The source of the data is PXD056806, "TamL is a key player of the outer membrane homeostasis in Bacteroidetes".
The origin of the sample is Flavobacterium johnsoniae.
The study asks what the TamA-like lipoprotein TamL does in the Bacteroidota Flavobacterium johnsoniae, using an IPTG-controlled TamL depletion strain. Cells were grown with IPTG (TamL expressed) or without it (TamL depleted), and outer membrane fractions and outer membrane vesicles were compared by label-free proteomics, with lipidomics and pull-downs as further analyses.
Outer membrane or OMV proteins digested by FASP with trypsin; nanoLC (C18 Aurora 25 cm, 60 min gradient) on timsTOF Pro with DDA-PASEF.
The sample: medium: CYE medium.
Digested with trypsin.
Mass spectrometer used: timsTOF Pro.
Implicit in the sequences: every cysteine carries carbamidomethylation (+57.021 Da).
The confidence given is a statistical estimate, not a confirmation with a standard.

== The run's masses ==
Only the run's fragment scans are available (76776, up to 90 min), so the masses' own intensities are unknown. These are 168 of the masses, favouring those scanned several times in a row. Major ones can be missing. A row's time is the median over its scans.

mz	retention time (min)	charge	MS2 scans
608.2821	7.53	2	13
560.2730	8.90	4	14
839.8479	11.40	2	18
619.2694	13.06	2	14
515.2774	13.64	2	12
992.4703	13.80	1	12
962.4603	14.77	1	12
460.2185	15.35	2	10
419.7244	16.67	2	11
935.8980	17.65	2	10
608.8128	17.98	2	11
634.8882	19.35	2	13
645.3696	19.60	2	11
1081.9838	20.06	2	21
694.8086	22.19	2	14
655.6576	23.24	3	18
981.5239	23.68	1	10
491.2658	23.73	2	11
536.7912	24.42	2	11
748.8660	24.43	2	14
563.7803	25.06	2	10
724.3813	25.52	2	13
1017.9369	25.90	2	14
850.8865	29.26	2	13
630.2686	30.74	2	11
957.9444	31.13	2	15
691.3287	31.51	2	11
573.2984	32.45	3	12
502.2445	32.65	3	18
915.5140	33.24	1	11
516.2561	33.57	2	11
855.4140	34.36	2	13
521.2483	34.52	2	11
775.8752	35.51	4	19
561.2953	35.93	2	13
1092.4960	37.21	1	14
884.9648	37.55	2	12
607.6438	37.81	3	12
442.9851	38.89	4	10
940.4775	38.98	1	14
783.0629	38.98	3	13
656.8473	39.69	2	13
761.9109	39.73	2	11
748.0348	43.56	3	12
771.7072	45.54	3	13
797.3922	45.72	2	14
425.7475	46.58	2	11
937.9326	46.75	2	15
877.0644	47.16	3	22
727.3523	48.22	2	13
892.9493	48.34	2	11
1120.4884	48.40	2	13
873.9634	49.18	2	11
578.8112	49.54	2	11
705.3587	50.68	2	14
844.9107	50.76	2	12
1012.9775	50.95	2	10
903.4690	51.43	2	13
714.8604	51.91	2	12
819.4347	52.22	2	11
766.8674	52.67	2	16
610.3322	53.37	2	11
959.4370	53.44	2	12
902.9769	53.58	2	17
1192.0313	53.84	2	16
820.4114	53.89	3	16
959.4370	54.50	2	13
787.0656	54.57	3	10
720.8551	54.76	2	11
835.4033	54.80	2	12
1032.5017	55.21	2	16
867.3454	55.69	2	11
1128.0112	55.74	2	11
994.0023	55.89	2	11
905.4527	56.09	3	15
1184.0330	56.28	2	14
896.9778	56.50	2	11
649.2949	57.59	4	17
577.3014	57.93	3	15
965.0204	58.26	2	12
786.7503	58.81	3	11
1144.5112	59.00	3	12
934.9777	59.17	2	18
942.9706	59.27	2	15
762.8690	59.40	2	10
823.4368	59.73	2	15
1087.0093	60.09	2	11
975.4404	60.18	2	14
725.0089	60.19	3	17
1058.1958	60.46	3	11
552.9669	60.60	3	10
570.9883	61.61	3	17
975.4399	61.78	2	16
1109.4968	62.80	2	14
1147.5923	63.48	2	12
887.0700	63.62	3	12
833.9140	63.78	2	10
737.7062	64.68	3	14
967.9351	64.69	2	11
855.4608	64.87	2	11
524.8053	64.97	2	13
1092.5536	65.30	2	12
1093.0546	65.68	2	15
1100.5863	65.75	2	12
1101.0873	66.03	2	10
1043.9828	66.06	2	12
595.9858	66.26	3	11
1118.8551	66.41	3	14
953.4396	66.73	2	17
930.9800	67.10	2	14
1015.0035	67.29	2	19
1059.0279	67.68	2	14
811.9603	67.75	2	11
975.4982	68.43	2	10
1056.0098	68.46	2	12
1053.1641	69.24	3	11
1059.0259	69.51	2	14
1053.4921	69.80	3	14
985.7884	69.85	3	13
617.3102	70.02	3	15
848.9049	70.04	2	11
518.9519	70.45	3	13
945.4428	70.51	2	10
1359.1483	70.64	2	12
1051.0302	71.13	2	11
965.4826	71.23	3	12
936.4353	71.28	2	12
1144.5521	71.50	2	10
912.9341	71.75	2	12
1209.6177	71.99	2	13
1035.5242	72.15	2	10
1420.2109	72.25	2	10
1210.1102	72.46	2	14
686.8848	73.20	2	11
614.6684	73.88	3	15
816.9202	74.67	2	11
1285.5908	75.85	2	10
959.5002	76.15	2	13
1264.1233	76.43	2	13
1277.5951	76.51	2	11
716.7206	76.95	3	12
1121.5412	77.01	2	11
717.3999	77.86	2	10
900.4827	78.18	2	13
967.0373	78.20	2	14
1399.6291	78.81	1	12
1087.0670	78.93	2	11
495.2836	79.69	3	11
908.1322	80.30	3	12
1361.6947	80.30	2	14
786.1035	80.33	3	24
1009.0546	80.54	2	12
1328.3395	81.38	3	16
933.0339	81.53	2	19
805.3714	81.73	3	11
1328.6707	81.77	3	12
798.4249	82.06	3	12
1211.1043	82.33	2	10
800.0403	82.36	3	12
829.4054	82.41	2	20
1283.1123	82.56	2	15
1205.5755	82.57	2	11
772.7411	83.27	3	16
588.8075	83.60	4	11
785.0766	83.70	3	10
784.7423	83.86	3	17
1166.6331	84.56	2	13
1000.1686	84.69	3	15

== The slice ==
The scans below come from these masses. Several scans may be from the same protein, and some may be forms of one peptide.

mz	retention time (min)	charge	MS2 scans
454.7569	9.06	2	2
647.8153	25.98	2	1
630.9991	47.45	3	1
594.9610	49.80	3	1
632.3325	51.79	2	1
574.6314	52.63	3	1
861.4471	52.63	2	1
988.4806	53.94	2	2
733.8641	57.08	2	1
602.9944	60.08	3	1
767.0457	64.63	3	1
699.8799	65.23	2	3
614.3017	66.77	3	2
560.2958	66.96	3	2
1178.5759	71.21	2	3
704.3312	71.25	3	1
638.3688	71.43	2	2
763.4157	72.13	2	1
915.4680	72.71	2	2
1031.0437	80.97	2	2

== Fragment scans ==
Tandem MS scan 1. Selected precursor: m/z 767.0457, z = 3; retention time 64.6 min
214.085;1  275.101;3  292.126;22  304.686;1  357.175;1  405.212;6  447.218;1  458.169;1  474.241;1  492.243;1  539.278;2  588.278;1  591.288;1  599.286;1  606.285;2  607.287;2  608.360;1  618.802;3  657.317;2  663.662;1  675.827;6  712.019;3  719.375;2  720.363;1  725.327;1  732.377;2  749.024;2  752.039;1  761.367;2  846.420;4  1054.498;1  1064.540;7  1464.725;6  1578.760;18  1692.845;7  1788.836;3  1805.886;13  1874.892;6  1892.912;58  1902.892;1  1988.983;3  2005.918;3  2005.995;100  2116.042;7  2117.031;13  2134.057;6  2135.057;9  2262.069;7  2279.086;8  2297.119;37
Peptide call: no confident match

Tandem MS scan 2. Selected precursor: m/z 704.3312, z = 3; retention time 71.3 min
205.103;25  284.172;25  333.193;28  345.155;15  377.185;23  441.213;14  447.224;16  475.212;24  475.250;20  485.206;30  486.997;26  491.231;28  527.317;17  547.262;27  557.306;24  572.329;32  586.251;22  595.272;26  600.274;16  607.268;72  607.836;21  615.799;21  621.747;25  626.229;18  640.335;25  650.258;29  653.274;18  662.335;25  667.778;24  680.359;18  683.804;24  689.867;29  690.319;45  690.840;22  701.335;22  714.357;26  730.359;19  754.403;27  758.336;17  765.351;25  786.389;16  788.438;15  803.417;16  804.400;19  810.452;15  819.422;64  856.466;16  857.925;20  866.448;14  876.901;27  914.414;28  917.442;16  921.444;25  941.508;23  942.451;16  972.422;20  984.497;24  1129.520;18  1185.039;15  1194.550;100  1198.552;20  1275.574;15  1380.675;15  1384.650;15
Peptide call: QVDFLEANPDYVICYHK
Posterior probability: 90%
Source protein: Candidate beta-D-/alpha-L glycosyltransferase Glycosyltransferase family 2 (Fjoh_0318, A5FN69)
Fragment ions:
1194.550 → y9
607.268 → y4
819.422 → y6
690.319 → y11++
714.357 → b6-H2O
284.172 → y2
1129.520 → b10
917.442 → b8
942.451 → y15++
1275.574 → b11-NH3

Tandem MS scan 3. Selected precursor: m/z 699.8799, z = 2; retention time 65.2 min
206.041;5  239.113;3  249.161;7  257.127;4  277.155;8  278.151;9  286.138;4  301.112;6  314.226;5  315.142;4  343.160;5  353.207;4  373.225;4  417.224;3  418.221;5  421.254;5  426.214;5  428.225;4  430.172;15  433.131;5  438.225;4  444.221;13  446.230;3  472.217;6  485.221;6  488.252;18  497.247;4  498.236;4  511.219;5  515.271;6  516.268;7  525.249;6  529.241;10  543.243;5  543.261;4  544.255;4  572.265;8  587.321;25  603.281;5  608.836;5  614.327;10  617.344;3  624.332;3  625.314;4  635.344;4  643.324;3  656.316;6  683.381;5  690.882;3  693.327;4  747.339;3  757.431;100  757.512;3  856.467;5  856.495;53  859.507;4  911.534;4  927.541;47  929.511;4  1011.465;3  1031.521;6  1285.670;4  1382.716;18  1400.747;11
Peptide call: IDGWAVGIVANQR
Posterior probability: 99%
Source protein: Acetyl-CoA carboxylase, carboxyltransferase component (SAMN05444388_105291, A0A1M7BET7)
Fragment ions:
757.431 → y7
856.495 → y8
927.541 → y9
587.321 → y5
488.252 → y4
430.172 → int. DGWA
444.221 → a4
525.249 → b5-H2O
472.217 → b4
683.381 → y6-NH3
286.138 → b3
1285.670 → y12
315.142 → int. GWA
543.261 → b5
417.224 → y3
643.324 → y12++
690.882 → precursor-H2O++

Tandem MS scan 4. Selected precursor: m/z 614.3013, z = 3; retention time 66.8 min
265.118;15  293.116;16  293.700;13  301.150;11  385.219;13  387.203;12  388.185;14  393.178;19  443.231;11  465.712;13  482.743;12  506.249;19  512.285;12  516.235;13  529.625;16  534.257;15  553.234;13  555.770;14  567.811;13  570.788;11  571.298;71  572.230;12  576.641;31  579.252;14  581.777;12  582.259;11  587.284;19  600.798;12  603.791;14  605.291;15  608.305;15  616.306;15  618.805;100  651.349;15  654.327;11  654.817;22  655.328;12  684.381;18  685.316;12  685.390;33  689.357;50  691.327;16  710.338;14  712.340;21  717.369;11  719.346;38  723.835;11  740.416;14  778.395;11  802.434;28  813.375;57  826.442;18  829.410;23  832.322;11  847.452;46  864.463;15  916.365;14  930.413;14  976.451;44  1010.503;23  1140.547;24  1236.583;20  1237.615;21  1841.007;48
Peptide call: QIYEAPEYYLWTHK
Posterior probability: 99%
Source protein: KDO2-lipid IV(A) lauroyltransferase (SAMN05444388_11431, A0A1M5UKN0)
Fragment ions:
618.805 → y9++
571.298 → y4
813.375 → b7-H2O
847.452 → y6
976.451 → b8-H2O
1010.503 → y7
1236.583 → y9
587.284 → b5-H2O
684.381 → y5
534.257 → b4
605.291 → b5
608.305 → precursor-H2O+++
710.338 → y11-NH3++
388.185 → b3-NH3
385.219 → y3
387.203 → b3-H2O
685.316 → b6-NH3
654.327 → y10++

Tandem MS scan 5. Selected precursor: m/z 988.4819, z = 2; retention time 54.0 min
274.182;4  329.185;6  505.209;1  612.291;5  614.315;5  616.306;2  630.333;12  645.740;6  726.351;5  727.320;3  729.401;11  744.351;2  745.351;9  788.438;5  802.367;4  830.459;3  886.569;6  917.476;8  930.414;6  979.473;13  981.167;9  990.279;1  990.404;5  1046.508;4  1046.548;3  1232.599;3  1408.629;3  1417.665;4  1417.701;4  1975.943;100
Peptide call: AGISETGQWESTVQNNVR
Posterior probability: 99%
Source protein: Hypothetical lipoprotein (Fjoh_0159, A5FNM6)
Fragment ions:
1975.943 → precursor
979.473 → precursor-H2O++
630.333 → y5
729.401 → y6
917.476 → y8
930.414 → b9
329.185 → b4
726.351 → b8-H2O
274.182 → y2
1046.508 → y9
1417.665 → y12
1232.599 → y10
830.459 → y7
727.320 → b8-NH3
744.351 → b8

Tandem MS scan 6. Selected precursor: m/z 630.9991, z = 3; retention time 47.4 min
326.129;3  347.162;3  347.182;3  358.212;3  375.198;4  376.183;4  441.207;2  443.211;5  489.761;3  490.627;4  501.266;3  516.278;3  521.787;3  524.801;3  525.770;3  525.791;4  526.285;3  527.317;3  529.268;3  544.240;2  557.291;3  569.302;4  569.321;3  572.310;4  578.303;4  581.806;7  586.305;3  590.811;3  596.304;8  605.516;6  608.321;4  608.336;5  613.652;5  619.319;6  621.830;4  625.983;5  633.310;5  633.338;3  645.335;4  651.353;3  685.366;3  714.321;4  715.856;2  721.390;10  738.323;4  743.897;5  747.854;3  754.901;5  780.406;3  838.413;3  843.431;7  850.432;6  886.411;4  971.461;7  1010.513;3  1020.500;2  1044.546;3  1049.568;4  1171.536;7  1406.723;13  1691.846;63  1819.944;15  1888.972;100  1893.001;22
Peptide call: AKGEVIDEAKEAELFNK
Posterior probability: 90%
Source protein: Acetyl-CoA carboxylase, carboxyltransferase component (SAMN05444388_105291, A0A1M7BET7)
Fragment ions:
1691.846 → y15
1819.944 → y16
1406.723 → y12
721.390 → y6
850.432 → y7
443.211 → int. EAEL
1049.568 → y9
489.761 → y8++
516.278 → y9-H2O++

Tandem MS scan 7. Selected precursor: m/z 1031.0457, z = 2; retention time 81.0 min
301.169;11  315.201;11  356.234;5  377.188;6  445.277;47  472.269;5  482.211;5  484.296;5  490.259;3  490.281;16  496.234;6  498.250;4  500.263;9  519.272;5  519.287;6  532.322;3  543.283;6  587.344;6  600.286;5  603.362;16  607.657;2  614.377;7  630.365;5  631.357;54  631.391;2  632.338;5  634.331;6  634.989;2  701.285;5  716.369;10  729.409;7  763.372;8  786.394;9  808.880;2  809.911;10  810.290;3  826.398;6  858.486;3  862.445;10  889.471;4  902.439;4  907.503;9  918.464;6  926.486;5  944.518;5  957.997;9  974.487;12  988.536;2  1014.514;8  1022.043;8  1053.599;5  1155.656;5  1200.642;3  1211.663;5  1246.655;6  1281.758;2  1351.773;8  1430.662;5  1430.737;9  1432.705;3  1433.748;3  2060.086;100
Peptide call: LIFAWPSAELAVMGGTQAAK
Posterior probability: 90%
Source protein: Acetyl-CoA carboxylase, carboxyltransferase component (SAMN05444388_105291, A0A1M7BET7)
Fragment ions:
631.357 → b5
445.277 → b4
603.362 → a5
974.487 → y19++
862.445 → y9
1430.737 → y15
763.372 → y8
1022.043 → precursor-H2O++
1246.655 → y13
356.234 → b3-H2O
632.338 → y7

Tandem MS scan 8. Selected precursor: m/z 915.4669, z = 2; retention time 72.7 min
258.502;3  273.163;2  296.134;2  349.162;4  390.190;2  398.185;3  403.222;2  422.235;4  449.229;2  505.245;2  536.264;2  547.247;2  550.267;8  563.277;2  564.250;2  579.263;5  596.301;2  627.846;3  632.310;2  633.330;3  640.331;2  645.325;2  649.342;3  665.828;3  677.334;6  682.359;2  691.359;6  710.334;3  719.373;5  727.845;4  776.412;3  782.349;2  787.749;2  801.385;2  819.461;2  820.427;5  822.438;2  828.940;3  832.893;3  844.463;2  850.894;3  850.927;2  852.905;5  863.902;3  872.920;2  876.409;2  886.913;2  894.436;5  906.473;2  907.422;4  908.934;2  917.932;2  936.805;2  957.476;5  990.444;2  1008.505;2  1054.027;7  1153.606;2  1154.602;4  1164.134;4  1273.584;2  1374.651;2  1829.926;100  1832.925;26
Peptide call: FMGIEVPVHTGAEMLAK
Posterior probability: 90%
Source protein: KDO2-lipid IV(A) lauroyltransferase (SAMN05444388_11431, A0A1M5UKN0)
Fragment ions:
1829.926 → precursor
677.334 → b6
691.359 → y13++
719.373 → y7
957.476 → y9
820.427 → y8
776.412 → y15++
649.342 → a6
906.473 → precursor-H2O++
682.359 → y13-H2O++
449.229 → b4
1153.606 → y11
645.325 → y6-NH3

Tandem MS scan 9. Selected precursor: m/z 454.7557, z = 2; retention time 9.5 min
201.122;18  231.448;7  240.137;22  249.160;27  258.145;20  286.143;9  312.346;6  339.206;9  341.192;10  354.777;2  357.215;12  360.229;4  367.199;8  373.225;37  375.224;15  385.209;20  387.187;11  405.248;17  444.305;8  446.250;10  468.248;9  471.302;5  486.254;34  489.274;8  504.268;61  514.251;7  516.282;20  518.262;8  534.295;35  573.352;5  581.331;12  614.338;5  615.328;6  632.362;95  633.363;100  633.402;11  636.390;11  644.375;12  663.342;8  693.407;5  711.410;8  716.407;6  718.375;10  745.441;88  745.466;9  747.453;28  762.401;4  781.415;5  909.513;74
Peptide call: YLKEVEK
Posterior probability: 99%
Source protein: KDO2-lipid IV(A) lauroyltransferase (SAMN05444388_11431, A0A1M5UKN0)
Fragment ions:
633.363 → b5
632.362 → y5
745.441 → y6
504.268 → y4
373.225 → y6++
534.295 → b4
486.254 → y4-H2O
249.160 → a2
516.282 → b4-H2O
258.145 → y2-H2O
405.248 → b3
375.224 → y3
357.215 → y3-H2O
446.250 → precursor-NH3++
615.328 → y5-NH3
762.401 → b6

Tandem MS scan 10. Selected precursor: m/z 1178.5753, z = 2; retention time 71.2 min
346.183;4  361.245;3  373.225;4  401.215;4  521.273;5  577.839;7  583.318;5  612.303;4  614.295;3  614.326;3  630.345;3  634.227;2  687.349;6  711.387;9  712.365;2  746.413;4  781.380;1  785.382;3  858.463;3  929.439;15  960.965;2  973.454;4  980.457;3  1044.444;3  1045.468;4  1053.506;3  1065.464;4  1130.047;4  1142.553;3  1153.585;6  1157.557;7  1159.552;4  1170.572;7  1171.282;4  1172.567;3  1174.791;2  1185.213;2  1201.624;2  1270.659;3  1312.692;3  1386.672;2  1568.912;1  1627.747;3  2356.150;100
Peptide call: VAMVQTVQDNIIDGSTYCTIK
Posterior probability: 90%
Source protein: Hypothetical lipoprotein (Fjoh_0159, A5FNM6)
Fragment ions:
2356.150 → precursor
929.439 → y8
711.387 → b7-H2O
1157.557 → y10
521.273 → y4
373.225 → a4
401.215 → b4
361.245 → y3
785.382 → y6
1270.659 → y11
1312.692 → b12
1627.747 → y14
712.365 → b7-NH3

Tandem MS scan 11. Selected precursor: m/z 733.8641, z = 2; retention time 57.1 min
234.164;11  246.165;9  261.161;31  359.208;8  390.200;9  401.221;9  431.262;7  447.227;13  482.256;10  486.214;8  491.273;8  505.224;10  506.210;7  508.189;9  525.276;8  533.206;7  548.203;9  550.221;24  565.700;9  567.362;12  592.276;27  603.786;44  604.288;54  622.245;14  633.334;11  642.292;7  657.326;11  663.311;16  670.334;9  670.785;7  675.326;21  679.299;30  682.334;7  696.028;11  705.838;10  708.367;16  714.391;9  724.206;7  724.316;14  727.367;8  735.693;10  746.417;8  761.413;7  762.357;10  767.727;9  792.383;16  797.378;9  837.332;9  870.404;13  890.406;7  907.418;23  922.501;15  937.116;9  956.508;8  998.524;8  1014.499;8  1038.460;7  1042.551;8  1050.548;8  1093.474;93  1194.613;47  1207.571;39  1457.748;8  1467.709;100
Peptide call: LFIGEDLSSDNTR
Posterior probability: 99%
Source protein: Candidate beta-D-/alpha-L glycosyltransferase Glycosyltransferase family 2 (Fjoh_0318, A5FN69)
Fragment ions:
1093.474 → y10
604.288 → y11++ M+1
603.786 → y11++
261.161 → b2
679.299 → y6
592.276 → y5
907.418 → y8
675.326 → b6
792.383 → y7
447.227 → int. FIGE
657.326 → b6-H2O
431.262 → b4

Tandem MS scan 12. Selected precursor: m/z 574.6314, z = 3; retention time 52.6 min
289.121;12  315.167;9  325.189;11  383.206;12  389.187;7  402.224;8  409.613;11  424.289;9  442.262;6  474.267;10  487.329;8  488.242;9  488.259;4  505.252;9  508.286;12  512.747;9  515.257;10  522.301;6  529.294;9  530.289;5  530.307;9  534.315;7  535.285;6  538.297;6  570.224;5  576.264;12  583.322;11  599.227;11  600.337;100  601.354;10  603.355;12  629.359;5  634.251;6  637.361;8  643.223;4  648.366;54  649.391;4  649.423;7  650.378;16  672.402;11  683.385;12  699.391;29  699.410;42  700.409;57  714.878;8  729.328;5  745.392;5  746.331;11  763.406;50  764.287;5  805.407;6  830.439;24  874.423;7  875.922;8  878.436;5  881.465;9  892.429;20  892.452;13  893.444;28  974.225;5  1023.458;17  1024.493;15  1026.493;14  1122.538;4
Peptide call: KGETIAVMEDPQYIK
Posterior probability: 99%
Source protein: Membrane fusion protein, cobalt-zinc-cadmium efflux system (SAMN05444388_1254, A0A1M6Y228)
Fragment ions:
600.337 → b6
648.366 → y5
763.406 → y6
699.410 → b7
830.439 → b8
892.452 → y7
315.167 → b3
529.294 → b5
874.423 → y7-H2O
745.392 → y6-H2O
1122.538 → y9

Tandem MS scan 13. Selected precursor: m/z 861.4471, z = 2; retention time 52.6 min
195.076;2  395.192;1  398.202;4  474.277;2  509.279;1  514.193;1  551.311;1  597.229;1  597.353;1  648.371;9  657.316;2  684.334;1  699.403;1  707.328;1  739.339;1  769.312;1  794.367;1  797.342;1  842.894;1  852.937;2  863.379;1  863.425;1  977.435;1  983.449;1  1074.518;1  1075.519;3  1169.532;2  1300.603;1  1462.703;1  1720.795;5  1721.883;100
Peptide call: KGETIAVMEDPQYIK
Posterior probability: 90%
Source protein: Membrane fusion protein, cobalt-zinc-cadmium efflux system (SAMN05444388_1254, A0A1M6Y228)
Fragment ions:
1721.883 → precursor
648.371 → y5
398.202 → b4-H2O
852.937 → precursor-NH3++
551.311 → y4
699.403 → b7
1074.518 → b10
1462.703 → b13

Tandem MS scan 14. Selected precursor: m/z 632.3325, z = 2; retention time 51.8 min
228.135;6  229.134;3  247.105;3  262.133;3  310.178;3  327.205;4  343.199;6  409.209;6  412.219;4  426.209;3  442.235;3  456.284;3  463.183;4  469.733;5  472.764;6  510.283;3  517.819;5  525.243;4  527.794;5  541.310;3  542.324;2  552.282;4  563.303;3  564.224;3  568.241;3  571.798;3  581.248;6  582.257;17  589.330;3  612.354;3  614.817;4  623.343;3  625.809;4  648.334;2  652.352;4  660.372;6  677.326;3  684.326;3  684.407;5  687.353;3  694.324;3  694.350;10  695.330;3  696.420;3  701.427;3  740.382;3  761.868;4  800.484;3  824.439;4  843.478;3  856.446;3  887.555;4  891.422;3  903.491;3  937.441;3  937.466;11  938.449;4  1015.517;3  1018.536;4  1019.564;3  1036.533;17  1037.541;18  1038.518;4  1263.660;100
Peptide call: NIVDKIGDFDK
Posterior probability: 99%
Source protein: Acetyl-CoA carboxylase, carboxyltransferase component (SAMN05444388_105291, A0A1M7BET7)
Fragment ions:
1263.660 → precursor
1037.541 → y9 M+1
1036.533 → y9
937.466 → y8
694.350 → y6
581.248 → y5
228.135 → b2
409.209 → y3
327.205 → b3
1018.536 → y9-H2O
564.224 → y5-NH3
677.326 → y6-NH3
310.178 → b3-NH3
442.235 → b4

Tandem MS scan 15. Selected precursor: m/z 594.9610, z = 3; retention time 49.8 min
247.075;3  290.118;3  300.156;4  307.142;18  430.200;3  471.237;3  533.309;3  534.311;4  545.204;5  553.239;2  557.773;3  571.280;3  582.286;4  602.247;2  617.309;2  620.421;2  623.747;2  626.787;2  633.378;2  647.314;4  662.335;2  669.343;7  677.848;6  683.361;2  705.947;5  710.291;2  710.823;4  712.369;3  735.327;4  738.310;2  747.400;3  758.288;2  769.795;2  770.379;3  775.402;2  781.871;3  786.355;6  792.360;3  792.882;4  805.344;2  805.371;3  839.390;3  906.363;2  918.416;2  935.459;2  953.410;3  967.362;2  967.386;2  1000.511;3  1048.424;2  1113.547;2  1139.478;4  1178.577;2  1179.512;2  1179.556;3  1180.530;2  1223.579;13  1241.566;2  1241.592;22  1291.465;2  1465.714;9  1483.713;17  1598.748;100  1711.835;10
Peptide call: ALDEIQDHNDVLICK
Posterior probability: 99%
Source protein: Peptidase S8/S53 domain-containing protein (Fjoh_3058, A5FFE9)
Fragment ions:
1598.748 → y13
1241.592 → y10
307.142 → y2
1483.713 → y12
1223.579 → y10-H2O
1711.835 → y14
1465.714 → y12-H2O
669.343 → y11-NH3++
677.848 → y11++
300.156 → b3
747.400 → y6
571.280 → y14+++
533.309 → y4
290.118 → y2-NH3
1113.547 → y9

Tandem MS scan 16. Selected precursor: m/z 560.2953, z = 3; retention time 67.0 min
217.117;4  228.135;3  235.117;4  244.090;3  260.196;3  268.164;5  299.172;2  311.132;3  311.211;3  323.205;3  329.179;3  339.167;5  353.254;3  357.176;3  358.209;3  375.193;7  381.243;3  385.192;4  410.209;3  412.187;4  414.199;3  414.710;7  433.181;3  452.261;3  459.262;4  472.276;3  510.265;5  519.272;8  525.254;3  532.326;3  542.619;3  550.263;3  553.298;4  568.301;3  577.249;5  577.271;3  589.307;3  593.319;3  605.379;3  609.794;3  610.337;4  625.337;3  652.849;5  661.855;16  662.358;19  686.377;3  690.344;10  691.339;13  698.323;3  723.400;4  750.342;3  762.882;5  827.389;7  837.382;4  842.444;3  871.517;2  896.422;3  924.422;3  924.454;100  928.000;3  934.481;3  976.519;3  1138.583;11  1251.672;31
Peptide call: ENLALTLPHLSDAER
Posterior probability: 99%
Source protein: KDO2-lipid IV(A) lauroyltransferase (SAMN05444388_11431, A0A1M5UKN0)
Fragment ions:
924.454 → y8
1251.672 → y11
662.358 → y12++ M+1
661.855 → y12++
1138.583 → y10
690.344 → y6
519.272 → y9++
827.389 → y7
375.193 → y3
652.849 → b12++
339.167 → b3-H2O
510.265 → y9-H2O++
577.249 → y5
235.117 → int. PH
414.199 → y7++
410.209 → b4-H2O
357.176 → b3
228.135 → int. NL
329.179 → a3
244.090 → b2
550.263 → int. PHLSD
299.172 → int. NLA

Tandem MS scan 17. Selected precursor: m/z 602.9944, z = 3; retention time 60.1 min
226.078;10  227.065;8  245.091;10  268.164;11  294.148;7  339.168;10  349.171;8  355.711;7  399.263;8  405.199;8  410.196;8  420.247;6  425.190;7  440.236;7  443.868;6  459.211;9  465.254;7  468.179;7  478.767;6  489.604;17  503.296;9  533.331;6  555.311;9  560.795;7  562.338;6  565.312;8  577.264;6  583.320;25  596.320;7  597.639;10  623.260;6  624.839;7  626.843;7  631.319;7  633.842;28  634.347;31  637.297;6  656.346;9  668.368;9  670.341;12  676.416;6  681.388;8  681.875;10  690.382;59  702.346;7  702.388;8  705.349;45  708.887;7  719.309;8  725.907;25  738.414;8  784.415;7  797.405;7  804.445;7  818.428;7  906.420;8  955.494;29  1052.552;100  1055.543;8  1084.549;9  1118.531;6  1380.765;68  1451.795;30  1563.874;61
Relative to scan 16, the neutral mass is about 128.10 Da heavier. Shifted by that mass: scan 16's y3 to 503.296 (y4 here), y5 to 705.349 (y6 here), y6 to 818.428 (y7 here), y7 to 955.494 (y8 here), y8 to 1052.552 (y9 here).
Peptide call: ENLALTLPHLSDAERK
Posterior probability: 99%
Source protein: KDO2-lipid IV(A) lauroyltransferase (SAMN05444388_11431, A0A1M5UKN0)
Fragment ions:
1052.552 → y9
1563.874 → y14
690.382 → y12++
705.349 → y6
634.347 → y11++ M+1
955.494 → y8
633.842 → y11++
725.907 → y13++
583.320 → y10++
339.168 → b3-H2O
681.875 → y12-NH3++
226.078 → b2-H2O
503.296 → y4
227.065 → b2-NH3
410.196 → b4-H2O
681.388 → y12-H2O++
738.414 → b7-NH3
624.839 → y11-H2O++
818.428 → y7

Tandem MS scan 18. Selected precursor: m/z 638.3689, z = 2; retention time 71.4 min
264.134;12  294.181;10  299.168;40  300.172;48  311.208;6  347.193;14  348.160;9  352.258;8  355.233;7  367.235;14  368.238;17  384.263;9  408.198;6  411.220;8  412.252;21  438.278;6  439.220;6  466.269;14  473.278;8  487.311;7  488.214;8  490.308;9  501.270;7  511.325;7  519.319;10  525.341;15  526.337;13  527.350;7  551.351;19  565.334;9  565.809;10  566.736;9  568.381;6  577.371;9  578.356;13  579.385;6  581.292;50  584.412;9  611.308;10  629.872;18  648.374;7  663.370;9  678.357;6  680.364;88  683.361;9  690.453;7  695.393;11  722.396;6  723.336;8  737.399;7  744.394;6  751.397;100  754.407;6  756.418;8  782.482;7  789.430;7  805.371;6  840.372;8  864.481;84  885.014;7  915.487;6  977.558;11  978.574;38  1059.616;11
Peptide call: LGQLLAVSFAEK
Posterior probability: 99%
Source protein: ArsR family transcriptional regulator (Fjoh_4694, A5FAS5)
Fragment ions:
751.397 → y7
680.364 → y6
864.481 → y8
581.292 → y5
299.168 → b3
412.252 → b4
525.341 → b5
347.193 → y3
578.356 → b6-H2O
977.558 → y9
384.263 → a4
782.482 → b8
355.233 → int. QLL

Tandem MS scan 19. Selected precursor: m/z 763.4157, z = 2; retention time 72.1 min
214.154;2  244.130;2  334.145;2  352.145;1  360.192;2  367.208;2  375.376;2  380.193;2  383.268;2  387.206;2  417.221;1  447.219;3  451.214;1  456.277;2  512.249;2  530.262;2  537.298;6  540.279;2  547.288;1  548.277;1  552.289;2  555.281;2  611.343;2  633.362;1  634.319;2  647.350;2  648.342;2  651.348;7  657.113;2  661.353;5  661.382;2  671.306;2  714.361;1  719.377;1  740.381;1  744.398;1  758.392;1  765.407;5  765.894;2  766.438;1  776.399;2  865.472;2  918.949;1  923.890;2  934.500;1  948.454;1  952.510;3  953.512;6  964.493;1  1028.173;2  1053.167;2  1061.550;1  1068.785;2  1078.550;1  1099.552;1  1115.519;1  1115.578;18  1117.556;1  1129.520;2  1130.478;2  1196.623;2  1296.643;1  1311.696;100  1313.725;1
Peptide call: TIPVYSTINGFVSK
Posterior probability: 90%
Source protein: Membrane fusion protein, cobalt-zinc-cadmium efflux system (SAMN05444388_1254, A0A1M6Y228)
Fragment ions:
1311.696 → y12
1115.578 → y10
651.348 → y6
537.298 → y5
661.353 → b6
952.510 → y9
647.350 → y12-H2O++
360.192 → int. PVY
865.472 → y8
634.319 → y6-NH3
1196.623 → y11-H2O
633.362 → a6
934.500 → y9-H2O
744.398 → b7-H2O

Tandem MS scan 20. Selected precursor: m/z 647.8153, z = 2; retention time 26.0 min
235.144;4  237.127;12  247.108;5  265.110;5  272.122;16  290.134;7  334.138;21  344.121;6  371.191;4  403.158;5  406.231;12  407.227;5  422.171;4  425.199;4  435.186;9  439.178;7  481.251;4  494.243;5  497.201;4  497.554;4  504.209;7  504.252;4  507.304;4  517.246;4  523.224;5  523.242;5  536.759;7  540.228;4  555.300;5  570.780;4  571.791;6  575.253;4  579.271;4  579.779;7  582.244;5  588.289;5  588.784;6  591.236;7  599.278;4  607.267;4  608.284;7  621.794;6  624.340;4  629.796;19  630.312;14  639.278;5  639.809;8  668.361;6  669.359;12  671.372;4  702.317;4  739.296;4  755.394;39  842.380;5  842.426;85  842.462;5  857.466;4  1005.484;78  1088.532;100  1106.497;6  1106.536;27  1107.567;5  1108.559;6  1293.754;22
Peptide call: TSTYSSYVTSAK
Posterior probability: 99%
Source protein: Hypothetical lipoprotein (Fjoh_3180, A5FF18)
Fragment ions:
1088.532 → y10-H2O
842.426 → y8
1005.484 → y9
755.394 → y7
1106.536 → y10
272.122 → b3-H2O
406.231 → y4
435.186 → b4-H2O
290.134 → b3
668.361 → y6
494.243 → y9-H2O++
540.228 → b5

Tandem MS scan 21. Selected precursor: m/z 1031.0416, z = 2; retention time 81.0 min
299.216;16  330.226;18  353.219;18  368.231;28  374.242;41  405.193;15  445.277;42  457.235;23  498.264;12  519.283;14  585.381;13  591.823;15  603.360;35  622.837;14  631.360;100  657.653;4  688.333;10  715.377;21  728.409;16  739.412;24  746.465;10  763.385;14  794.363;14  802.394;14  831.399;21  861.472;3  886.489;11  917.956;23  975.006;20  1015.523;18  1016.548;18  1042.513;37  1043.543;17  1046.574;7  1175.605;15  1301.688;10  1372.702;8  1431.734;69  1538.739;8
The same precursor as scan 7 and at about the same time. Recurring here: scan 7's b4, b5 and y8.
Peptide call: LIFAWPSAELAVMGGTQAAK
Posterior probability: 90%
Source protein: Acetyl-CoA carboxylase, carboxyltransferase component (SAMN05444388_105291, A0A1M7BET7)
Fragment ions:
631.360 → b5
445.277 → b4
374.242 → b3
603.360 → a5
917.956 → y18++
1015.523 → b9
728.409 → b6
405.193 → int. FAW
1175.605 → y12
763.385 → y8
886.489 → b8
1046.574 → y11

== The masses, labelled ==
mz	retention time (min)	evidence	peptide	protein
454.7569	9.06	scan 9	YLKEVEK	KDO2-lipid IV(A) lauroyltransferase (A0A1M5UKN0)
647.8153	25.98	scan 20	TSTYSSYVTSAK	Hypothetical lipoprotein (A5FF18)
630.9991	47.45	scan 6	AKGEVIDEAKEAELFNK	Acetyl-CoA carboxylase, carboxyltransferase component (A0A1M7BET7)
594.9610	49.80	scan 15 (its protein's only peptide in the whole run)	ALDEIQDHNDVLICK	Peptidase S8/S53 domain-containing protein (A5FFE9) (rests on one peptide)
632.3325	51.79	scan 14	NIVDKIGDFDK	Acetyl-CoA carboxylase, carboxyltransferase component (A0A1M7BET7)
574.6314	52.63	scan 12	KGETIAVMEDPQYIK	Membrane fusion protein, cobalt-zinc-cadmium efflux system (A0A1M6Y228)
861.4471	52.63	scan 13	KGETIAVMEDPQYIK	Membrane fusion protein, cobalt-zinc-cadmium efflux system (A0A1M6Y228)
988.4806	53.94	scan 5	AGISETGQWESTVQNNVR	Hypothetical lipoprotein (A5FNM6)
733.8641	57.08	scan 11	LFIGEDLSSDNTR	Candidate beta-D-/alpha-L glycosyltransferase Glycosyltransferase family 2 (A5FN69)
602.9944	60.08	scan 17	ENLALTLPHLSDAERK	KDO2-lipid IV(A) lauroyltransferase (A0A1M5UKN0)
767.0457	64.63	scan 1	unassigned	-
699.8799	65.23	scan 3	IDGWAVGIVANQR	Acetyl-CoA carboxylase, carboxyltransferase component (A0A1M7BET7)
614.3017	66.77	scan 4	QIYEAPEYYLWTHK	KDO2-lipid IV(A) lauroyltransferase (A0A1M5UKN0)
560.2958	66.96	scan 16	ENLALTLPHLSDAER	KDO2-lipid IV(A) lauroyltransferase (A0A1M5UKN0)
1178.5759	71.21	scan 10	VAMVQTVQDNIIDGSTYCTIK	Hypothetical lipoprotein (A5FNM6)
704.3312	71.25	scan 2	QVDFLEANPDYVICYHK	Candidate beta-D-/alpha-L glycosyltransferase Glycosyltransferase family 2 (A5FN69)
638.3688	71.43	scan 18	LGQLLAVSFAEK	ArsR family transcriptional regulator (A5FAS5)
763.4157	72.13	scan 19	TIPVYSTINGFVSK	Membrane fusion protein, cobalt-zinc-cadmium efflux system (A0A1M6Y228)
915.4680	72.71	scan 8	FMGIEVPVHTGAEMLAK	KDO2-lipid IV(A) lauroyltransferase (A0A1M5UKN0)
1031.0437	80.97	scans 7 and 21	LIFAWPSAELAVMGGTQAAK	Acetyl-CoA carboxylase, carboxyltransferase component (A0A1M7BET7)

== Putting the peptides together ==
- Scans 2 and 11: 2 peptides of Candidate beta-D-/alpha-L glycosyltransferase Glycosyltransferase family 2 (Fjoh_0318, A5FN69). These scans cover residues 40-52 and 114-130 of its 285 residues.
- Scans 3, 6, 7, 14 and 21: 4 peptides of Acetyl-CoA carboxylase, carboxyltransferase component (SAMN05444388_105291, A0A1M7BET7). These scans cover residues 253-263, 326-338, 439-458 and 470-486 of its 542 residues.
- Scans 4, 8, 9, 16 and 17: 5 peptides of KDO2-lipid IV(A) lauroyltransferase (SAMN05444388_11431, A0A1M5UKN0). These scans cover residues 48-63, 205-221 and 263-283 of its 290 residues.
- Scans 5 and 10: 2 peptides of Hypothetical lipoprotein (Fjoh_0159, A5FNM6). These scans cover residues 48-68 and 278-295 of its 340 residues.
- Scans 12, 13 and 19: 2 peptides of Membrane fusion protein, cobalt-zinc-cadmium efflux system (SAMN05444388_1254, A0A1M6Y228). These scans cover residues 111-125 and 200-213 of its 389 residues.